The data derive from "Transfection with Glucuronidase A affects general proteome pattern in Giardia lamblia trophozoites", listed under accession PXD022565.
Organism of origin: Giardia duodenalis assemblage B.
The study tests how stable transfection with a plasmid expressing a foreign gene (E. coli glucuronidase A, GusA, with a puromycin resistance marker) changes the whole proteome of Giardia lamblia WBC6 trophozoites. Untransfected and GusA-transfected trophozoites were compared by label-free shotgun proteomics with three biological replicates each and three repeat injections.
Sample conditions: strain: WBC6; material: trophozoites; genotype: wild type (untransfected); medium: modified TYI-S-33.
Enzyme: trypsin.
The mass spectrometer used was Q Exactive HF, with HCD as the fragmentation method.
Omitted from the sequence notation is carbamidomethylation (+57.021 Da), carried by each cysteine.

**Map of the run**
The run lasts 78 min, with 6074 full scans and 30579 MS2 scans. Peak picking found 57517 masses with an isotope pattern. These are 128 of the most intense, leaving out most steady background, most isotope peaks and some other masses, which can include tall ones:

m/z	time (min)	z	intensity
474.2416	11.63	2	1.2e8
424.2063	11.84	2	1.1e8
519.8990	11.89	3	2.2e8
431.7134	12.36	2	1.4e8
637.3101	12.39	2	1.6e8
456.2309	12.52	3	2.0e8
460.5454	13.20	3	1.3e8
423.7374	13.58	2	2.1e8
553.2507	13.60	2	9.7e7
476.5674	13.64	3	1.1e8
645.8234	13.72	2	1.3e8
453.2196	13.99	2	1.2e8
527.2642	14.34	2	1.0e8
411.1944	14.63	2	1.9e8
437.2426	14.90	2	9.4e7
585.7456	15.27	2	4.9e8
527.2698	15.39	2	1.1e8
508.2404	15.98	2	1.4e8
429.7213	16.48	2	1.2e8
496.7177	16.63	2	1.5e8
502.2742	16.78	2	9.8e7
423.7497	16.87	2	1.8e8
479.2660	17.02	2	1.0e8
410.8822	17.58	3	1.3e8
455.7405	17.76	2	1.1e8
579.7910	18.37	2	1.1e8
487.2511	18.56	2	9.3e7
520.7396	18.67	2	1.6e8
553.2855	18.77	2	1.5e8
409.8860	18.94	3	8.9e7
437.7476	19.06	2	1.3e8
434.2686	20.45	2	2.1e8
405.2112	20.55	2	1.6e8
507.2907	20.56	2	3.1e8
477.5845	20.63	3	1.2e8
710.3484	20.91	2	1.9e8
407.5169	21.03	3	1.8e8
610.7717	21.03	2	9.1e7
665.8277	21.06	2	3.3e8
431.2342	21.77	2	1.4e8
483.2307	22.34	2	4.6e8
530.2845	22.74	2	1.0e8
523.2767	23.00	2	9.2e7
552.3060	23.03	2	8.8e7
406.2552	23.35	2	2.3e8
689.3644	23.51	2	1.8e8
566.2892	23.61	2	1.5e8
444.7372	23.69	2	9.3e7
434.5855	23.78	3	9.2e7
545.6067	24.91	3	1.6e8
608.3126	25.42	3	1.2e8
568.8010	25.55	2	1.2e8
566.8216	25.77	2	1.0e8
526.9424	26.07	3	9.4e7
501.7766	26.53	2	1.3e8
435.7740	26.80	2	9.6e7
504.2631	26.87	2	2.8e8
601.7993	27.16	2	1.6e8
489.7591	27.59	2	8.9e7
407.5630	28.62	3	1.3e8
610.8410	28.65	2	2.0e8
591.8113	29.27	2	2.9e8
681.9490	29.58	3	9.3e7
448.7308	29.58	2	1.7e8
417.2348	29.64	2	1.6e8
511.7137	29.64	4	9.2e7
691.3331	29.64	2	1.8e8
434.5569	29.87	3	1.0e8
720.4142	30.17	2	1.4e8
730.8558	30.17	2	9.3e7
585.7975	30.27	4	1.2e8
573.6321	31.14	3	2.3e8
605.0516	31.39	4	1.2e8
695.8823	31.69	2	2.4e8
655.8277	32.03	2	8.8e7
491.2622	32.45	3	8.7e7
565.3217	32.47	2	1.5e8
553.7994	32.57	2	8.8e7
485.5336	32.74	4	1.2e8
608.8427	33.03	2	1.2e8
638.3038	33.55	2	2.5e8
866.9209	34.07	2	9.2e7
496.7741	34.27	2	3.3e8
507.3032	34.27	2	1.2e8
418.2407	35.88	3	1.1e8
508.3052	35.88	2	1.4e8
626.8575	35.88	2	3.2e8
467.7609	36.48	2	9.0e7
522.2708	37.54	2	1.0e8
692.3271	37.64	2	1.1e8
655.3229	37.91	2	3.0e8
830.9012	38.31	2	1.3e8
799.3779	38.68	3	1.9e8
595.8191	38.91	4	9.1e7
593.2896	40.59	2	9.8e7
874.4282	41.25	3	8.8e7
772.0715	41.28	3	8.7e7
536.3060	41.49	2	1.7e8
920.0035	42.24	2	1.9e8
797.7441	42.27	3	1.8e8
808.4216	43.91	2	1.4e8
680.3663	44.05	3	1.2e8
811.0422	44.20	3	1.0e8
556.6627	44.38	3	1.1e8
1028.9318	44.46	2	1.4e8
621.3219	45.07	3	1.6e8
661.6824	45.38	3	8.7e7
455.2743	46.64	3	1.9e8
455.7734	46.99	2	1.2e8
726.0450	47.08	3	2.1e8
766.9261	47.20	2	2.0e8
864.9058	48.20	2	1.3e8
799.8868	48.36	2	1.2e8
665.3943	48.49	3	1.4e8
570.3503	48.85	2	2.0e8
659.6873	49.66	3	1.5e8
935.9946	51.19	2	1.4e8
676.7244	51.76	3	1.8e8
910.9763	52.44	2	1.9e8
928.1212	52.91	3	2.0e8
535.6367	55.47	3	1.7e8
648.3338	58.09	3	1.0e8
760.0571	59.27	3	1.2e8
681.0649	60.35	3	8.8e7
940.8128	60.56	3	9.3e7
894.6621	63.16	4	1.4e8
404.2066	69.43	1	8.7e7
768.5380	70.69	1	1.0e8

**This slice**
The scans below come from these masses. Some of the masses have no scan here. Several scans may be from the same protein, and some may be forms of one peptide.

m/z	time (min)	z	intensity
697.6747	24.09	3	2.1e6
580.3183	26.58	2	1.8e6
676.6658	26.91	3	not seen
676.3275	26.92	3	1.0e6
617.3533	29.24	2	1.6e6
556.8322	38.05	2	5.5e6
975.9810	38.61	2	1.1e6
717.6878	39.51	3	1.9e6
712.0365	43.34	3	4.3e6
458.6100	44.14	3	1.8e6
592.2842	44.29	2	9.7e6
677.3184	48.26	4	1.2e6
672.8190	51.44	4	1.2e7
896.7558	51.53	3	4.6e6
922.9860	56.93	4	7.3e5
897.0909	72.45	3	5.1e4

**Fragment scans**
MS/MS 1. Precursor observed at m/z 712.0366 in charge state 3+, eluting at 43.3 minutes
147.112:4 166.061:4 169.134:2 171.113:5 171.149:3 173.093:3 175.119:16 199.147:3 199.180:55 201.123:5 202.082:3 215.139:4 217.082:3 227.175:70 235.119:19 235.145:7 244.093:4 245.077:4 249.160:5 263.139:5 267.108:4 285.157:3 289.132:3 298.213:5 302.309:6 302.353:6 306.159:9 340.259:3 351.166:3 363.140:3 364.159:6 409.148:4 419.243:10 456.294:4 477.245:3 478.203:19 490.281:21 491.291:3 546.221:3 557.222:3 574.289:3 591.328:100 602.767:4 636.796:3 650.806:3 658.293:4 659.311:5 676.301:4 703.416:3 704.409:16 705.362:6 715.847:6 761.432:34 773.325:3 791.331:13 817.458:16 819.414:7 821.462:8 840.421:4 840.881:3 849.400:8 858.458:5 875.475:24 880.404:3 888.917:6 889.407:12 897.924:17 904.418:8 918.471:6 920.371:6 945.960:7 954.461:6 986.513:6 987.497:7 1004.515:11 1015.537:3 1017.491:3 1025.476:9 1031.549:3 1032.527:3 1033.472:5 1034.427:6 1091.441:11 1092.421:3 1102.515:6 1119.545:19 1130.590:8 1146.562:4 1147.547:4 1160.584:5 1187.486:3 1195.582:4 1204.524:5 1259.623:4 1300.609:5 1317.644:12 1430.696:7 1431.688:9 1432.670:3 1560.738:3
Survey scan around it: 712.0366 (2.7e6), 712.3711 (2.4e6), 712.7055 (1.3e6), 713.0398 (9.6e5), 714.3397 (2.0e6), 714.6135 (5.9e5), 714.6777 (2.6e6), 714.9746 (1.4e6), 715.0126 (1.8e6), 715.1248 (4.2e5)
Peptide: ILIPHENPTDENGITALMR
Conf.: 0.99
Fragment ions: y1 175.119 | y2 306.159 | y3 419.243 | y4 490.281 | y5 591.328 | y6 704.409 | y7 761.432 | y8 875.475 | y9 1004.515 | y10 1119.545 | y12 1317.644 | y13 1431.688 | y14 1560.738 | y15^2 849.400 | y16^2 897.924 | y17^2 954.461 | b2 227.175 | b3 340.259 | b6 703.416 | b7 817.458 | b10 1130.590 | b11 1259.623 | b13 1430.696 | b13^2 715.847 | y2-NH3 289.132 | y8-NH3 858.458 | y9-H2O 986.513 | y9-NH3 987.497 | y10-NH3 1102.515 | y12-NH3 1300.609 | y12-NH3^2 650.806 | y15-NH3^2 840.881 | y16-H2O^2 888.917 | y16-NH3^2 889.407 | y17-NH3^2 945.960 | a2 199.180 | internal GI 171.113 | internal TA 173.093 | internal IT 215.139 | internal TD 217.082 | internal PH 235.119 | internal EN 244.093 | internal DE 245.077 | internal HE 267.108 | internal NGI 285.157 | internal PHE 364.159 | internal IPHE 477.245 | internal PHEN 478.203 | internal PTDEN 557.222 | internal PHENPT 676.301

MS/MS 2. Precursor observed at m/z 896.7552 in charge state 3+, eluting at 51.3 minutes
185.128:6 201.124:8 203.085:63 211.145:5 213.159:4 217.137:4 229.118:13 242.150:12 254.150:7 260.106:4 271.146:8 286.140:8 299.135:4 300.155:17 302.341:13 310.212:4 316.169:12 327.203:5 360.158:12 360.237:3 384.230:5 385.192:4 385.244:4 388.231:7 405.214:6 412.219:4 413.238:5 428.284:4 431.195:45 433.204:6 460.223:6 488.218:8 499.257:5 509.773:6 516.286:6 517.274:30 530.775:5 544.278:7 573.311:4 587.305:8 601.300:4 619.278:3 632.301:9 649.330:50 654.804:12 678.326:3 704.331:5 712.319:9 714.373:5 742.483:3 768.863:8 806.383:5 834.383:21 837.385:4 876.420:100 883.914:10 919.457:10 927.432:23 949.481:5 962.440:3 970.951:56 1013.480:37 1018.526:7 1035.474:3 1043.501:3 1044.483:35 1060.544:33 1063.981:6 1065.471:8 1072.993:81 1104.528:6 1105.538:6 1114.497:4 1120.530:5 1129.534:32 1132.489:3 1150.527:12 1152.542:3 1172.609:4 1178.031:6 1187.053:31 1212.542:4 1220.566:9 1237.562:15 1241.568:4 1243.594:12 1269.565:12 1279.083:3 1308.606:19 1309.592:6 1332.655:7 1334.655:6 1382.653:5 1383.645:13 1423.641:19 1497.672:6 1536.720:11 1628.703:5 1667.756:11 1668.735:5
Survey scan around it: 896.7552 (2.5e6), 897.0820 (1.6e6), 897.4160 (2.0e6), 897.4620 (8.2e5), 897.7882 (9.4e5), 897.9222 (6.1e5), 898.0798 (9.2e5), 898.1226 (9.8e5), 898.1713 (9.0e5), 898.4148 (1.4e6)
Peptide: MAIDLGFSSVMIDASHHPFDENVR
Conf.: 0.99
Fragment ions: y3 388.231 | y4 517.274 | y5 632.301 | y7 876.420 | y8 1013.480 | y9 1150.527 | y10 1237.562 | y11 1308.606 | y11^2 654.804 | y12 1423.641 | y12^2 712.319 | y13 1536.720 | y13^2 768.863 | y14 1667.756 | y14^2 834.383 | y15^2 883.914 | y16^2 927.432 | y17^2 970.951 | y18^2 1044.483 | y19^2 1072.993 | y20^2 1129.534 | y21^2 1187.053 | y22^2 1243.594 | b2 203.085 | b3 316.169 | b4 431.195 | b5 544.278 | b6 601.300 | b11 1152.542 | y4-H2O 499.257 | y17-NH3^2 962.440 | y18-H2O^2 1035.474 | y19-H2O^2 1063.981 | y20-H2O^2 1120.530 | y21-H2O^2 1178.031 | a5 516.286 | internal AI 185.128 | internal ID-CO 201.124 | internal ID 229.118 | internal DLG 286.140 | internal AID 300.155 | internal MID 360.158 | internal LGFS 405.214 | internal AIDL 413.238 | internal DLGF 433.204

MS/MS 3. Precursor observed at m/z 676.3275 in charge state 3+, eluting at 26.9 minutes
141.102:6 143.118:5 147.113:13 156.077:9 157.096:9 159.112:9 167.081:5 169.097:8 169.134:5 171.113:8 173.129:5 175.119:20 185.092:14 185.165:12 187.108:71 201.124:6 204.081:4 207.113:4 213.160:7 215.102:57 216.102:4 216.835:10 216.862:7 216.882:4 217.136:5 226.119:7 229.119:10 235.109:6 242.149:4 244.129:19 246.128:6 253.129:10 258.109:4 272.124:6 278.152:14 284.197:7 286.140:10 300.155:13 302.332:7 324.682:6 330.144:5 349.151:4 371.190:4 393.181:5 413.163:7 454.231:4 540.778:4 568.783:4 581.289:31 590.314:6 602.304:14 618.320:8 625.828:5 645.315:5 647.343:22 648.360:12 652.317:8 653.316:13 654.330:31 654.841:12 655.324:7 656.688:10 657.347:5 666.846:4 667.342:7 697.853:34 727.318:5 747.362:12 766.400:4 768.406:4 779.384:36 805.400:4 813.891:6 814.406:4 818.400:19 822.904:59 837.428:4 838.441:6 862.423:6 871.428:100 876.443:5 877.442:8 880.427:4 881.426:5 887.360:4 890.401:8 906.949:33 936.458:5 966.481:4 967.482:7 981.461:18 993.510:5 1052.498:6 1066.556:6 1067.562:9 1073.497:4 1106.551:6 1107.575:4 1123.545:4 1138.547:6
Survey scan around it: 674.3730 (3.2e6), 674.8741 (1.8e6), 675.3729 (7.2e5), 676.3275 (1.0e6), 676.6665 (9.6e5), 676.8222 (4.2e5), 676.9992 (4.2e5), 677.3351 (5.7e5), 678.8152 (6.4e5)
Peptide: DVAPSYSGAVTTTEPGYRR
Conf.: 0.90
Fragment ions: y1 175.119 | y5 648.360 | y5^2 324.682 | y9^2 540.778 | y10^2 590.314 | y11^2 625.828 | y12^2 654.330 | y13^2 697.853 | y14^2 779.384 | y15^2 822.904 | y16^2 871.428 | y16^3 581.289 | y17^2 906.949 | b2 215.102 | b3 286.140 | y15-H2O^2 813.891 | y16-H2O^2 862.423 | a2 187.108 | internal AP-CO 141.102 | internal VA-CO 143.118 | internal PS-CO 157.096 | internal PS-H2O 167.081 | internal AP 169.097 | internal VA 171.113 | internal VT-CO 173.129 | internal PS 185.092 | internal VT 201.124
Likely also present: LDAAYAESDQLR, charge 2, m/z 676.32; its peaks: b2 229.119 | b3 300.155 | b4 371.190 | y5 618.320 | y6 747.362 | y7 818.400 | y8 981.461 | y9 1052.498 | y10 1123.545

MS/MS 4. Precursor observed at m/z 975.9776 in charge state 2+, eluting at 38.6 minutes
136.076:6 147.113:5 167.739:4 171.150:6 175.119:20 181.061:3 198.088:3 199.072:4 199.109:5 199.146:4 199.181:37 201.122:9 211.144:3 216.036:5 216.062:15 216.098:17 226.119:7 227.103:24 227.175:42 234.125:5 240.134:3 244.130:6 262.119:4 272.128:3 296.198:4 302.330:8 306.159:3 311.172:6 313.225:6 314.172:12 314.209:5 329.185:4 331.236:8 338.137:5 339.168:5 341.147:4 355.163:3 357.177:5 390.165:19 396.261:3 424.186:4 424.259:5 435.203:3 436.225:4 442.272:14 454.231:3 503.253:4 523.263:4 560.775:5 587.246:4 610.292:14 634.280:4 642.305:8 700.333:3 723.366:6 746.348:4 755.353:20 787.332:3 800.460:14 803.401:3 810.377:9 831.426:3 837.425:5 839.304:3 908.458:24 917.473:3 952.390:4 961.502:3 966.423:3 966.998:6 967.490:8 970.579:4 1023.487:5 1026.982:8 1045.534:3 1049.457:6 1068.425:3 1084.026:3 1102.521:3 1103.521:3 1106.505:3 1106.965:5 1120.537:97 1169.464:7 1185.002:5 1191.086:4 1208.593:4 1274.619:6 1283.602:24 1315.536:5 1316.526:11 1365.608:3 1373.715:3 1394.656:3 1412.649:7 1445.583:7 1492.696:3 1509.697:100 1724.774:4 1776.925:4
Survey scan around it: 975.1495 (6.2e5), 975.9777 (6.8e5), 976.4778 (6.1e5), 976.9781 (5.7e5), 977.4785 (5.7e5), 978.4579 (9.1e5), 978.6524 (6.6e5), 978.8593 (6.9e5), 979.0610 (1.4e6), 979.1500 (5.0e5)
Peptide: LLSQPEYPDANISSFNR
Conf.: 0.99
Fragment ions: y1 175.119 | y3 436.225 | y4 523.263 | y5 610.292 | y7 837.425 | y8 908.458 | y9 1023.487 | y10 1120.537 | y10^2 560.775 | y11 1283.602 | y11^2 642.305 | y12 1412.649 | y13 1509.697 | y13^2 755.353 | y15 1724.774 | b2 227.175 | b3 314.209 | b4 442.272 | b7 831.426 | y10-H2O 1102.521 | y10-NH3 1103.521 | y13-H2O^2 746.348 | y14-H2O^2 810.377 | b3-H2O 296.198 | b4-H2O 424.259 | a2 199.181 | internal SQ-H2O 198.088 | internal PE-CO 199.109 | internal LS 201.122 | internal SQ 216.098 | internal QP 226.119 | internal PE 227.103 | internal FN-CO 234.125 | internal FN 262.119 | internal LSQ-H2O 311.172 | internal LSQ 329.185 | internal QPE 355.163 | internal PEY 390.165 | Imm-Y 136.076

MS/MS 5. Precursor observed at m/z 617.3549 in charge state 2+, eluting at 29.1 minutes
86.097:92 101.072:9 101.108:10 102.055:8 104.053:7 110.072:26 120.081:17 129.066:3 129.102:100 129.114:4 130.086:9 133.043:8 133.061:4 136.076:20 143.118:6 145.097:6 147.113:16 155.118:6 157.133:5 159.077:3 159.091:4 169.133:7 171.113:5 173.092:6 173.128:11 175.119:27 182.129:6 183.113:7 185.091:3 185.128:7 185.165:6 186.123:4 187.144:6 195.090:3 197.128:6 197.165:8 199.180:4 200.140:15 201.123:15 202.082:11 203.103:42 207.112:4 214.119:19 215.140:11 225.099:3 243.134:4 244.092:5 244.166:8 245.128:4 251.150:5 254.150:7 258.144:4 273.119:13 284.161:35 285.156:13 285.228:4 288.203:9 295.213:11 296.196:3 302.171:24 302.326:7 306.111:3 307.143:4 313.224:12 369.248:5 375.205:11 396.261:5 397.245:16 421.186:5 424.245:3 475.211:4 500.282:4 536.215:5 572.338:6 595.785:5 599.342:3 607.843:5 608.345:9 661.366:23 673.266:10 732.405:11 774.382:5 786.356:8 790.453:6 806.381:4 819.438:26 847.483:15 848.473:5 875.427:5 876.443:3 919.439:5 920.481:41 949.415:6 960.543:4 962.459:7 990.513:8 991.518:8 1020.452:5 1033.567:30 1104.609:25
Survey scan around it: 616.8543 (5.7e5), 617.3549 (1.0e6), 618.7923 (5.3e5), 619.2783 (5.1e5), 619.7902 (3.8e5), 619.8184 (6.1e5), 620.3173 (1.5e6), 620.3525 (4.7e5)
Peptide: KAITSAPFLER at M+1
Conf.: 0.99
Fragment ions: y1 175.119 | y5 661.366 | y6 732.405 | y7 819.438 | y8 920.481 | y9 1033.567 | y10 1104.609 | b2 200.140 | b3 313.224 | b6 572.338 | b2-H2O 182.129 | b2-NH3 183.113 | b3-H2O 295.213 | b3-NH3 296.196 | b4-H2O 396.261 | b4-NH3 397.245 | a1 101.108 | a3 285.228 | precursor-H2O^2 607.843 | precursor-NH3^2 608.345 | internal ITS-H2O 284.161 | internal ITS 302.171 | Imm-L/I 86.097 | Imm-E 102.055 | Imm-F 120.081 | Imm-R 129.114

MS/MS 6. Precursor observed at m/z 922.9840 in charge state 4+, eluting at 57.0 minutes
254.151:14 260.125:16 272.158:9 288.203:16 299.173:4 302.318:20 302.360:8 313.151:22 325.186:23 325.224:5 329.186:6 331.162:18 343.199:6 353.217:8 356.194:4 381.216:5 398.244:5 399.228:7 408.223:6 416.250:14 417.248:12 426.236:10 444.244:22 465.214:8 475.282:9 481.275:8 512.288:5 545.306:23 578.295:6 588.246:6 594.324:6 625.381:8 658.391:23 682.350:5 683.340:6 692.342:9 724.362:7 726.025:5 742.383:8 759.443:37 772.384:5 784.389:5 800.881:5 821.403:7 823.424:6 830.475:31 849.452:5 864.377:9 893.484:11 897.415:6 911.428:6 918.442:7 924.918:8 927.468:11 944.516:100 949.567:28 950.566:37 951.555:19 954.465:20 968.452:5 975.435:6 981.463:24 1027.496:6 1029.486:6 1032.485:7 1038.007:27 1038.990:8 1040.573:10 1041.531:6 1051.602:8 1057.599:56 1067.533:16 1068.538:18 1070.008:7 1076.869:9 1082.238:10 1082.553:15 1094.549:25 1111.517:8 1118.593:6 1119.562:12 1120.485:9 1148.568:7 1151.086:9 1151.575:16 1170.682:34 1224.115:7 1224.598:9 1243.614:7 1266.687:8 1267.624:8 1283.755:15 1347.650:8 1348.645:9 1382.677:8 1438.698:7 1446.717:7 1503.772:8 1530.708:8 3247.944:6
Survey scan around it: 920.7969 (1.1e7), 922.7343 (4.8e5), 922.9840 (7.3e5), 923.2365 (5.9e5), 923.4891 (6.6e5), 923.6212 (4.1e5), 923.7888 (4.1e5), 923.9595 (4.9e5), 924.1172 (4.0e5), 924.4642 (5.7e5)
Peptide: AISATPAALQNEGDVDHGKESAEIILLNATLQELR at M+1
Conf.: 0.50
Alternative assignments: AISATPAALQN(deam)EGDVDHGKESAEIILLNATLQELR, probability 0.30; AISATPAALQ(deam)NEGDVDHGKESAEIILLNATLQELR, probability 0.10
Fragment ions, taking the likeliest candidate: y2 288.203 | y3 417.248 | y4 545.306 | y5 658.391 | y6 759.443 | y7 830.475 | y8 944.516 | y9 1057.599 | y10 1170.682 | y11 1283.755 | y26^2 1446.717 | y30^3 1082.238 | b3 272.158 | b4 343.199 | b5 444.244 | b13 1224.598 | b15 1438.698 | y3-H2O 399.228 | y9-NH3 1040.573 | b3-H2O 254.151 | b4-H2O 325.186 | b5-H2O 426.236 | b7-H2O 594.324 | b21-NH3^2 1038.007 | a5 416.250 | internal SAT 260.125 | internal LNA 299.173 | internal PAAL 353.217 | internal LQN 356.194 | internal PAALQ 481.275

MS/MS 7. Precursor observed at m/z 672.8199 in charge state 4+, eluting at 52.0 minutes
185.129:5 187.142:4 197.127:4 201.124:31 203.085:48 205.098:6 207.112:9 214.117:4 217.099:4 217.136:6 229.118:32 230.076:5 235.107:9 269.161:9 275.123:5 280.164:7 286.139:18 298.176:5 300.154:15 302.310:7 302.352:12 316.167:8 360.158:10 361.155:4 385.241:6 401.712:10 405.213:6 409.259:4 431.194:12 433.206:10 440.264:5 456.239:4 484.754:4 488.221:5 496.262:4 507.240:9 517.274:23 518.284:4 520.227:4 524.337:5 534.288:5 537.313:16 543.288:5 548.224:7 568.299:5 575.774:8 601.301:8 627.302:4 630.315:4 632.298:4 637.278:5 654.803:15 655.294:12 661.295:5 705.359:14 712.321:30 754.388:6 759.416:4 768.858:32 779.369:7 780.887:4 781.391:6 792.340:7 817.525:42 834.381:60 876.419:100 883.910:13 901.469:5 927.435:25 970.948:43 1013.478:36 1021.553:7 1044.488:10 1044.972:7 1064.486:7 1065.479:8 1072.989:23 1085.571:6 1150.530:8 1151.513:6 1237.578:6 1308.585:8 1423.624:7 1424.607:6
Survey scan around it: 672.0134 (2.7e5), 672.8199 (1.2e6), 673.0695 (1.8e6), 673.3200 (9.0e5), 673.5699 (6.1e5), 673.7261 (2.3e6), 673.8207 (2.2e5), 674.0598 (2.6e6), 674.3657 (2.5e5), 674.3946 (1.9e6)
The same neutral mass as scan 2, at another charge. The peaks in common include scan 2's y12^2, y13^2, y14^2, y15^2, y16^2, y17^2, y18^2 and y19^2.
Peptide: MAIDLGFSSVMIDASHHPFDENVR
Conf.: 0.99
Fragment ions: y4 517.274 | y5 632.298 | y6 779.369 | y7 876.419 | y8 1013.478 | y8^2 507.240 | y9 1150.530 | y9^2 575.774 | y10 1237.578 | y11 1308.585 | y11^2 654.803 | y12 1423.624 | y12^2 712.321 | y13^2 768.858 | y14^2 834.381 | y15^2 883.910 | y16^2 927.435 | y17^2 970.948 | y18^2 1044.488 | y19^2 1072.989 | b2 203.085 | b3 316.167 | b4 431.194 | b6 601.301 | y19-NH3^2 1064.486 | internal AI 185.129 | internal ID-CO 201.124 | internal GF 205.098 | internal FS-CO 207.112 | internal NV 214.117 | internal ID 229.118 | internal FS 235.107 | internal HH 275.123 | internal DLG 286.139 | internal AID 300.154 | internal MID 360.158 | internal LGFS 405.213 | internal DLGF 433.206

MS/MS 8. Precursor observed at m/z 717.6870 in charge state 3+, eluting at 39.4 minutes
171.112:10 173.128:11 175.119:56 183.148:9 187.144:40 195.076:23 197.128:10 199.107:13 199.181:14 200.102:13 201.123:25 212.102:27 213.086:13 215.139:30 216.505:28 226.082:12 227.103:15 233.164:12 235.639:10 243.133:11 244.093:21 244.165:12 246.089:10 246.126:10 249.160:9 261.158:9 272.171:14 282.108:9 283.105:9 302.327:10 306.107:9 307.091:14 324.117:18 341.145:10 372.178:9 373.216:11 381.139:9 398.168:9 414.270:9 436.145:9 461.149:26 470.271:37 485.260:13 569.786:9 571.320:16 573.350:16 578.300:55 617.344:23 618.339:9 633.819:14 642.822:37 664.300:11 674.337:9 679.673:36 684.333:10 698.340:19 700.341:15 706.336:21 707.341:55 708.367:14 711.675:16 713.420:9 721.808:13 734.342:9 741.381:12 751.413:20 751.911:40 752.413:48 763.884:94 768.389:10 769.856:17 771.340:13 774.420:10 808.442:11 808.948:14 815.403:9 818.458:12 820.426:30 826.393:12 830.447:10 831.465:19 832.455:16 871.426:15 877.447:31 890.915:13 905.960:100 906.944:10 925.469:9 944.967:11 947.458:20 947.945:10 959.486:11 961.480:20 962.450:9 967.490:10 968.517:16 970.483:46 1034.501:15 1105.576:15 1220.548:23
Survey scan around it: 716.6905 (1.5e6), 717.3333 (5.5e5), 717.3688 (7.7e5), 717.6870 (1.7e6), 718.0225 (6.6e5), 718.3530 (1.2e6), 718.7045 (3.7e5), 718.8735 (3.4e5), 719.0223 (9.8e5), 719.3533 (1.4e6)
Peptide: NPEGNLLEEPICPDELRR
Conf.: 0.99
Fragment ions: y1 175.119 | y4 573.350 | y9^2 578.300 | y10^2 642.822 | y11^2 707.341 | y12^2 763.884 | y13^2 820.426 | y14^2 877.447 | y15^2 905.960 | y16^2 970.483 | y17^3 679.673 | b2 212.102 | b3 341.145 | b4 398.168 | y9-NH3^2 569.786 | y10-H2O^2 633.819 | y11-H2O^2 698.340 | y16-H2O^2 961.480 | b2-NH3 195.076 | b3-NH3 324.117 | b4-NH3 381.139 | internal LEE 372.178 | internal LLEE 485.260

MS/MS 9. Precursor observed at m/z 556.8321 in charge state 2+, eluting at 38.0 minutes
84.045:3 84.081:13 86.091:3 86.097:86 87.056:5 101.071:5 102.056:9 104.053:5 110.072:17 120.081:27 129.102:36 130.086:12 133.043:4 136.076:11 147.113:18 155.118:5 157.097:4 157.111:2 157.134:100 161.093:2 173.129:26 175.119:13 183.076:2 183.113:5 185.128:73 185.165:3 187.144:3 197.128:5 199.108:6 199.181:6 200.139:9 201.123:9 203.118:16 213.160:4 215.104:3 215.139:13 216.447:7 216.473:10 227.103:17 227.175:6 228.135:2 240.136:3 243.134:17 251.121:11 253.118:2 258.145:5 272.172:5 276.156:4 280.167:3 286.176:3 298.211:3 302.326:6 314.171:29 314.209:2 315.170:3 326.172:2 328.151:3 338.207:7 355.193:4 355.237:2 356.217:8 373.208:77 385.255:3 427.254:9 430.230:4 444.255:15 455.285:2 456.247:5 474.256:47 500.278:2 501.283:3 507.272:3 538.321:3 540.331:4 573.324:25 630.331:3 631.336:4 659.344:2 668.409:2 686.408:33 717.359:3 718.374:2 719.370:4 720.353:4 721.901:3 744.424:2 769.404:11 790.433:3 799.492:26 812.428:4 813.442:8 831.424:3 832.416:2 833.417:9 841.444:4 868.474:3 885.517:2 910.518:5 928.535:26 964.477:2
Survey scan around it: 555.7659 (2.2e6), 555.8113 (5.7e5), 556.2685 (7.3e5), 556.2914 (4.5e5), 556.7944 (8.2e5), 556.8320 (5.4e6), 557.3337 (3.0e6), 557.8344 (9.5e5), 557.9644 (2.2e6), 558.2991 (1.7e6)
Peptide: ALELLVTPEK
Conf.: 0.99
Fragment ions: y1 147.113 | y2 276.156 | y3 373.208 | y4 474.256 | y5 573.324 | y6 686.408 | y7 799.492 | y8 928.535 | b2 185.128 | b3 314.171 | b4 427.254 | y1-H2O 129.102 | y1-NH3 130.086 | y2-H2O 258.145 | y3-H2O 355.193 | y4-H2O 456.247 | y8-H2O 910.518 | a2 157.134 | a3 286.176 | internal VT-CO 173.129 | internal VT-H2O 183.113 | internal LV-CO 185.165 | internal TP 199.108 | internal LL-CO 199.181 | internal VT 201.123 | internal LV 213.160 | internal LE-CO 215.139 | internal PE 227.103 | internal LL 227.175 | internal LE 243.134 | internal LVT 314.209 | internal TPE 328.151 | internal LEL-H2O 338.207 | internal LEL 356.217 | internal ELLV 455.285 | Imm-E-H2O 84.045 | Imm-K-NH3 84.081 | Imm-L/I 86.097 | Imm-E 102.056

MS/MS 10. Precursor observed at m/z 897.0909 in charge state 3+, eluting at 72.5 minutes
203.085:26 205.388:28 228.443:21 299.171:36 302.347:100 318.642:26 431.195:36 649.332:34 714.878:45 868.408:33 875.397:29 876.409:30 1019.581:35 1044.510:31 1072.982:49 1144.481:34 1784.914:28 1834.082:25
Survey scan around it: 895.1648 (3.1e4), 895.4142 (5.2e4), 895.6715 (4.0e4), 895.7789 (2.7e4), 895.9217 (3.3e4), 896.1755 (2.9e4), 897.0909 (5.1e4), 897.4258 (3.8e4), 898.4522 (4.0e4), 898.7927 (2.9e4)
Peptide: MAIDLGFSSVMIDASHHPFDENVR at M+1
Conf.: 0.60
Fragment ions: y7 876.409 | y19^2 1072.982 | b2 203.085 | b4 431.195 | y15-NH3^2 875.397

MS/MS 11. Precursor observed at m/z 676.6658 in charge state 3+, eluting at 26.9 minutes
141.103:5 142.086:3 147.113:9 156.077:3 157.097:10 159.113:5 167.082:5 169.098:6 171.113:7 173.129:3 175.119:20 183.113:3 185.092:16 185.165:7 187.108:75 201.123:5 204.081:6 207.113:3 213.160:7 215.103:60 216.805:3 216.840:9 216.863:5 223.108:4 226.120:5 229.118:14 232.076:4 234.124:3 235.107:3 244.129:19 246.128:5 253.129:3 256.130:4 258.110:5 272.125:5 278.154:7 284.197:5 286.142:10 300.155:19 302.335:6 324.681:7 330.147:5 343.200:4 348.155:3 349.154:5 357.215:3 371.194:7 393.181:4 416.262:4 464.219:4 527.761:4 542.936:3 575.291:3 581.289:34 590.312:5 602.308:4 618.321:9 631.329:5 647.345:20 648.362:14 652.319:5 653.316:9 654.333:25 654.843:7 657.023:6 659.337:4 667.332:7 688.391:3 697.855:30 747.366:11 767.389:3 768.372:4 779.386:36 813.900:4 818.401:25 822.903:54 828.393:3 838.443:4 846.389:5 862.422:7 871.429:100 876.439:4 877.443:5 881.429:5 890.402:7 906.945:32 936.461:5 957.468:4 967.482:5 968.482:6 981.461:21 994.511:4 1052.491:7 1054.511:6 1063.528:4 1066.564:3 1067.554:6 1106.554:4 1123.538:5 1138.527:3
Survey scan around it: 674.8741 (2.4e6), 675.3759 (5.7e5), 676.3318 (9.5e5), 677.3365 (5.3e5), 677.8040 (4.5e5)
Peptide: DVAPSYSGAVTTTEPGYRR at M+1
Conf.: 0.99
Fragment ions: y1 175.119 | y5 648.362 | y5^2 324.681 | y10^2 590.312 | y12^2 654.333 | y13^2 697.855 | y14^2 779.386 | y15^2 822.903 | y16^2 871.429 | y16^3 581.289 | y17^2 906.945 | b2 215.103 | b3 286.142 | y5-NH3 631.329 | y9-NH3 1063.528 | y15-H2O^2 813.900 | y16-H2O^2 862.422 | a2 187.108 | internal AP-CO 141.103 | internal PS-CO 157.097 | internal PS-H2O 167.082 | internal AP 169.098 | internal VA 171.113 | internal VT-CO 173.129 | internal VT-H2O 183.113 | internal PS 185.092 | internal VT 201.123 | internal APS 256.130 | internal PSY-H2O 330.147 | internal PSY 348.155

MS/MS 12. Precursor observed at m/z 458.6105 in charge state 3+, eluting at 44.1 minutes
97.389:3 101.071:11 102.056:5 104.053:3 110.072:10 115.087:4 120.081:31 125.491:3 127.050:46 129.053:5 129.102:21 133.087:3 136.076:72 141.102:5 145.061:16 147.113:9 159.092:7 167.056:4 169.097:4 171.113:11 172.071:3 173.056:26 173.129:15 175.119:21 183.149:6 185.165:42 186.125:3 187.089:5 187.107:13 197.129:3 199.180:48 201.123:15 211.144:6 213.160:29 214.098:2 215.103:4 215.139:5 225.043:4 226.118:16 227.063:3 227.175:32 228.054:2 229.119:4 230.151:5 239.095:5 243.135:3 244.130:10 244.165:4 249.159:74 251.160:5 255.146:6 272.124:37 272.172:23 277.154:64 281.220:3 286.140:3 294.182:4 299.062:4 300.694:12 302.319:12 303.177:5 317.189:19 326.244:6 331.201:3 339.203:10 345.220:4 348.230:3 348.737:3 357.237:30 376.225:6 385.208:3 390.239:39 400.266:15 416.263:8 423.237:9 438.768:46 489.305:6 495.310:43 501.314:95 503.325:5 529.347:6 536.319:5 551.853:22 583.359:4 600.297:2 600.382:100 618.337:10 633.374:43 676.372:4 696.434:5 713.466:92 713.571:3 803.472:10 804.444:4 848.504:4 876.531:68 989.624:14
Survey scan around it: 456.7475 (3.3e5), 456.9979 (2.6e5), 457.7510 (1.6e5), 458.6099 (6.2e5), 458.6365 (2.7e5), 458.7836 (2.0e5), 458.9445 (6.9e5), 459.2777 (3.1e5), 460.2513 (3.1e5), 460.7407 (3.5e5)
Peptide: GDVLLYLVTKPR
Conf.: 0.99
Fragment ions: y1 175.119 | y2 272.172 | y3 400.266 | y4 501.314 | y4^2 251.160 | y5 600.382 | y5^2 300.694 | y6 713.466 | y6^2 357.237 | y7 876.531 | y7^2 438.768 | y8^2 495.310 | y9^2 551.853 | b2 173.056 | b3 272.124 | b4 385.208 | y2-NH3 255.146 | y5-NH3 583.359 | y6-NH3 696.434 | y6-H2O^2 348.230 | a2 145.061 | a3 244.130 | internal VT-CO 173.129 | internal VL-CO 185.165 | internal DV-CO 187.107 | internal LL-CO 199.180 | internal VT 201.123 | internal VL 213.160 | internal DV 215.103 | internal LL 227.175 | internal TK 230.151 | internal LY-CO 249.159 | internal LY 277.154 | internal VLL 326.244 | internal YLV 376.225 | internal LLY 390.239 | internal VLLY 489.305 | internal LLYL 503.325 | Imm-Y 136.076

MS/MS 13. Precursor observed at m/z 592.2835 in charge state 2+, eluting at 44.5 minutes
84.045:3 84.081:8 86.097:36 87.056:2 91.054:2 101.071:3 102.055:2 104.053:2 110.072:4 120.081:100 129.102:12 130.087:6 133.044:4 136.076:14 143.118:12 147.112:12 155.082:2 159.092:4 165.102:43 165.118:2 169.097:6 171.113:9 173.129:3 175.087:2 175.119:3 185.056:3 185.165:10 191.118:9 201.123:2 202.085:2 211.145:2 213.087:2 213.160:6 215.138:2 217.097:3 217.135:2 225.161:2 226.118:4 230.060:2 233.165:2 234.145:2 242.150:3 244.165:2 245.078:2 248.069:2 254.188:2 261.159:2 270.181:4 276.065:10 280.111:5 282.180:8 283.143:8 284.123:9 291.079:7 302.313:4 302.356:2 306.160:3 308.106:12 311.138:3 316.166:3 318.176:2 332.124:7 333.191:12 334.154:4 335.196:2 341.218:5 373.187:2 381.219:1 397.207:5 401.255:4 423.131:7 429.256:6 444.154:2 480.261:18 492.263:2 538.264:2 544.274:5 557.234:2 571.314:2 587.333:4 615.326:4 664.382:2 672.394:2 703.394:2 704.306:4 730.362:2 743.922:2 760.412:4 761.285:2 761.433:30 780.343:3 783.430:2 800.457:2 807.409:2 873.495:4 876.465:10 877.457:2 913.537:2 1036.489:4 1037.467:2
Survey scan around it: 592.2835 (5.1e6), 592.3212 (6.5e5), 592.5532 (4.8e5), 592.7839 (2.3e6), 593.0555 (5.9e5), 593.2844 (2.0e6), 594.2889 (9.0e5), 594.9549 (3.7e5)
Peptide: FCDPAIFWK
Conf.: 0.99
Fragment ions: y1 147.112 | y2 333.191 | y3 480.261 | y5 664.382 | y6 761.433 | y6^2 381.219 | y7 876.465 | y8 1036.489 | b2 308.106 | b3 423.131 | b6 704.306 | y1-H2O 129.102 | y1-NH3 130.087 | y2-NH3 316.166 | a2 280.111 | internal PA 169.097 | internal DP 213.087 | internal IF-CO 233.165 | internal CD-CO 248.069 | internal IF 261.159 | internal CD 276.065 | internal PAI 282.180 | internal DPA 284.123 | internal FW-CO 306.160 | internal FW 334.154 | internal DPAI 397.207 | internal CDPA 444.154 | internal PAIFW 615.326 | Imm-K-NH3 84.081 | Imm-L/I 86.097 | Imm-F 120.081 | Imm-C(cam) 133.044 | Imm-W 159.092

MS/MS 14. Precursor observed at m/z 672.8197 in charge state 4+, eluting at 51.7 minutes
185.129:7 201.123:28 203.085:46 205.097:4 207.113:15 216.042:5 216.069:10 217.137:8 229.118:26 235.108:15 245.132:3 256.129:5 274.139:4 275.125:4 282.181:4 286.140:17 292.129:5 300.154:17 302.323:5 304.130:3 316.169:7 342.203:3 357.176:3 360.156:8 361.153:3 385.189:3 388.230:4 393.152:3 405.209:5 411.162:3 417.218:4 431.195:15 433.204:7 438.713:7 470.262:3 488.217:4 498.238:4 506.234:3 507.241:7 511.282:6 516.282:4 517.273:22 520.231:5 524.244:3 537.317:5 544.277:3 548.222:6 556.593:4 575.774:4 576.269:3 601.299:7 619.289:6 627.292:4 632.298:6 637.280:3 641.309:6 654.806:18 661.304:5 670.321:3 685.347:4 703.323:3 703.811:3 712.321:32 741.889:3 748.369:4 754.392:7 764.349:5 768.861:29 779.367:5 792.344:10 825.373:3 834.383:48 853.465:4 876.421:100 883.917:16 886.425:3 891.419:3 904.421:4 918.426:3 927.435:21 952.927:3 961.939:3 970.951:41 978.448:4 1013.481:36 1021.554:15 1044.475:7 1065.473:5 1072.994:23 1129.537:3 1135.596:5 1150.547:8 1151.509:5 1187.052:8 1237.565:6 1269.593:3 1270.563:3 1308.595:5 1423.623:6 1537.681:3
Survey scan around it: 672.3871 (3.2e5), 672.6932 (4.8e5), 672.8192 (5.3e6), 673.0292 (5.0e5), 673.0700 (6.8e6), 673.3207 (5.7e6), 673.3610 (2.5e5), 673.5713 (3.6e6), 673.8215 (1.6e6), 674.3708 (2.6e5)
The same precursor as scan 7 and at about the same time. Recurring here: scan 7's y12^2, y13^2, y14^2, y15^2, y16^2, y17^2, y18^2 and y19^2.
Peptide: MAIDLGFSSVMIDASHHPFDENVR
Conf.: 0.99
Fragment ions: y3 388.230 | y4 517.273 | y5 632.298 | y6 779.367 | y7 876.421 | y7^2 438.713 | y8 1013.481 | y8^2 507.241 | y9 1150.547 | y9^2 575.774 | y10 1237.565 | y10^2 619.289 | y11 1308.595 | y11^2 654.806 | y12 1423.623 | y12^2 712.321 | y13^2 768.861 | y14^2 834.383 | y14^3 556.593 | y15^2 883.917 | y16^2 927.435 | y17^2 970.951 | y18^2 1044.475 | y19^2 1072.994 | y20^2 1129.537 | y21^2 1187.052 | b2 203.085 | b3 316.169 | b4 431.195 | b5 544.277 | b6 601.299 | b7 748.369 | y8-H2O^2 498.238 | y12-H2O^2 703.323 | y12-NH3^2 703.811 | y14-H2O^2 825.373 | y16-H2O^2 918.426 | y17-H2O^2 961.939 | b9-H2O 904.421 | a5 516.282 | internal AI 185.129 | internal ID-CO 201.123 | internal GF 205.097 | internal FS-CO 207.113 | internal MI-CO 217.137 | internal ID 229.118 | internal FS 235.108 | internal MI 245.132 | internal SSV-H2O 256.129 | internal SSV 274.139 | internal HH 275.125 | internal DLG 286.140 | internal GFS 292.129 | internal AID 300.154 | internal IDL 342.203 | internal MID 360.156 | internal DASH 411.162

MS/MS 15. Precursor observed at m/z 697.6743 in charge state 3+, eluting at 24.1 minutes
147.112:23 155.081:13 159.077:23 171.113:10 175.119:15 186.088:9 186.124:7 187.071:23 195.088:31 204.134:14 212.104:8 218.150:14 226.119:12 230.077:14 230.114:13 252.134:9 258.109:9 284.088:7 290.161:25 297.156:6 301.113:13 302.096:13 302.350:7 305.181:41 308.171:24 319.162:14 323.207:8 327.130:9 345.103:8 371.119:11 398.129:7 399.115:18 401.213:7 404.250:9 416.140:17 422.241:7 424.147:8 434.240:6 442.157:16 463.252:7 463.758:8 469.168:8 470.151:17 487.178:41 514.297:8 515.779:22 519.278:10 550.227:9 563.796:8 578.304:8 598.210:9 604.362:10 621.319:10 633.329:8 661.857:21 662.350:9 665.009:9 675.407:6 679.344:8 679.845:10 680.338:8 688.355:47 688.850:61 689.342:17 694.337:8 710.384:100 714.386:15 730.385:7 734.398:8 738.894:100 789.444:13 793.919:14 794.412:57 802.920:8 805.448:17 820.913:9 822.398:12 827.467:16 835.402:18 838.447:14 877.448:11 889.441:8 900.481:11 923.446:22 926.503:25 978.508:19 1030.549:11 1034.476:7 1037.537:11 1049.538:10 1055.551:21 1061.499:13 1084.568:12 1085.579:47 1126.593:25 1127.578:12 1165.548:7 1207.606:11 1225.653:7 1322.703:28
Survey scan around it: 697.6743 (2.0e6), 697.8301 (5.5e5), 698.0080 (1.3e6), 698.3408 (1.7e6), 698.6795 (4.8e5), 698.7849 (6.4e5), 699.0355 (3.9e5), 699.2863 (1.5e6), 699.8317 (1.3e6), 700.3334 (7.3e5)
Peptide: ADDNAQGPPVAEHNASLVSAK
Conf.: 0.99
Fragment ions: y1 147.112 | y2 218.150 | y3 305.181 | y4 404.250 | y6 604.362 | y7 675.407 | y8 789.444 | y9 926.503 | y9^2 463.758 | y10 1055.551 | y11 1126.593 | y11^2 563.796 | y12 1225.653 | y13 1322.703 | y13^2 661.857 | y14^2 710.384 | y15^2 738.894 | y16^2 802.920 | y17^2 838.447 | b2 187.071 | b3 302.096 | b4 416.140 | b5 487.178 | y10-H2O 1037.537 | y10-H2O^2 519.278 | y15-NH3^2 730.385 | y16-H2O^2 793.919 | y16-NH3^2 794.412 | b3-H2O 284.088 | b4-H2O 398.129 | b4-NH3 399.115 | b5-H2O 469.168 | b5-NH3 470.151 | b6-NH3 598.210 | a2 159.077 | internal GP 155.081 | internal VA 171.113 | internal NA 186.088 | internal DN 230.077 | internal GPP 252.134 | internal DNA 301.113 | internal DDN 345.103
Likely also present: QTEAHLAELPER, charge 2, m/z 697.36; its peaks: y1 175.119 | b2 230.114 | y3 401.213 | y4 514.297 | b6 680.338 | y7 827.467

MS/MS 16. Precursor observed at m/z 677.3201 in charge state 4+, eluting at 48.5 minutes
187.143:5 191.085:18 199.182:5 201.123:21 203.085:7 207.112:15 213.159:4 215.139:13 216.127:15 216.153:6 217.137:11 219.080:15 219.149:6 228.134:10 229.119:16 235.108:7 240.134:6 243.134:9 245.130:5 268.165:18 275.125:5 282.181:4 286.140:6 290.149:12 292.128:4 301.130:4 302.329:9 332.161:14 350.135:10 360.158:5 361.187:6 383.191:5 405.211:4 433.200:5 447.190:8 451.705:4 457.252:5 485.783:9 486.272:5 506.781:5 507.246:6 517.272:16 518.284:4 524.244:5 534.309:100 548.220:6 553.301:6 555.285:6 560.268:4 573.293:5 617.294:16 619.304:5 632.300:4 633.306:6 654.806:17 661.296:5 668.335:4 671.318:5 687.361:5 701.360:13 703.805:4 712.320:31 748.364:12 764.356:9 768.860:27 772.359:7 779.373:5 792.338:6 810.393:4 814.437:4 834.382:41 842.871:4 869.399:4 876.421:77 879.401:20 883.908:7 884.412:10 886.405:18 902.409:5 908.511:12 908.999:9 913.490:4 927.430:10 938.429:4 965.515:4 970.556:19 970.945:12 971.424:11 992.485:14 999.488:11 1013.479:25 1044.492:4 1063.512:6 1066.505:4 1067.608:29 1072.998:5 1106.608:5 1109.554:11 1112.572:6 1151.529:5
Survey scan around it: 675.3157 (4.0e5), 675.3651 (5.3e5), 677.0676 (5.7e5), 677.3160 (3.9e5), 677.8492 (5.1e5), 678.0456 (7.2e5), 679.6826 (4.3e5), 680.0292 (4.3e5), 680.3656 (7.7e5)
Peptide: M(ox)AIDLGFSSVMIDASHHPFDENVR at M+2
Conf.: 0.99
Fragment ions: y4 517.272 | y5 632.300 | y6 779.373 | y7 876.421 | y8 1013.479 | y8^2 507.246 | y11^2 654.806 | y12^2 712.320 | y13^2 768.860 | y14^2 834.382 | y15^2 883.908 | y16^2 927.430 | y17^2 970.945 | y18^2 1044.492 | y19^2 1072.998 | b2 219.080 | b3 332.161 | b4 447.190 | b5 560.268 | b6 617.294 | b7 764.356 | b9 938.429 | y12-NH3^2 703.805 | b3-CH4SO 268.165 | b4-CH4SO 383.191 | b6-CH4SO 553.301 | a2 191.085 | internal DLG 286.140 | internal GFS 292.128 | internal MID 360.158 | internal LGFS 405.211 | y5 iso1 633.306 | y15^2 iso1 884.412

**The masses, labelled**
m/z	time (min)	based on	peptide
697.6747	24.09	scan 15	ADDNAQGPPVAEHNASLVSAK
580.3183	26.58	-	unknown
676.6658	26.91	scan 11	DVAPSYSGAVTTTEPGYRR at M+1
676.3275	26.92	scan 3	DVAPSYSGAVTTTEPGYRR
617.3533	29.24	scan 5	KAITSAPFLER at M+1
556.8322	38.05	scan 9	ALELLVTPEK
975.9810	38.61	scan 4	LLSQPEYPDANISSFNR
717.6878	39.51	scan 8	NPEGNLLEEPICPDELRR
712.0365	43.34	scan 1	ILIPHENPTDENGITALMR
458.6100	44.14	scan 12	GDVLLYLVTKPR
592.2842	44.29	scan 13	FCDPAIFWK
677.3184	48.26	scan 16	M(ox)AIDLGFSSVMIDASHHPFDENVR at M+2
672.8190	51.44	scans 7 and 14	MAIDLGFSSVMIDASHHPFDENVR
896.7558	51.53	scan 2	MAIDLGFSSVMIDASHHPFDENVR
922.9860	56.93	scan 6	AISATPAALQNEGDVDHGKESAEIILLNATLQELR at M+1 (uncertain)
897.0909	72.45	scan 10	MAIDLGFSSVMIDASHHPFDENVR at M+1 (uncertain)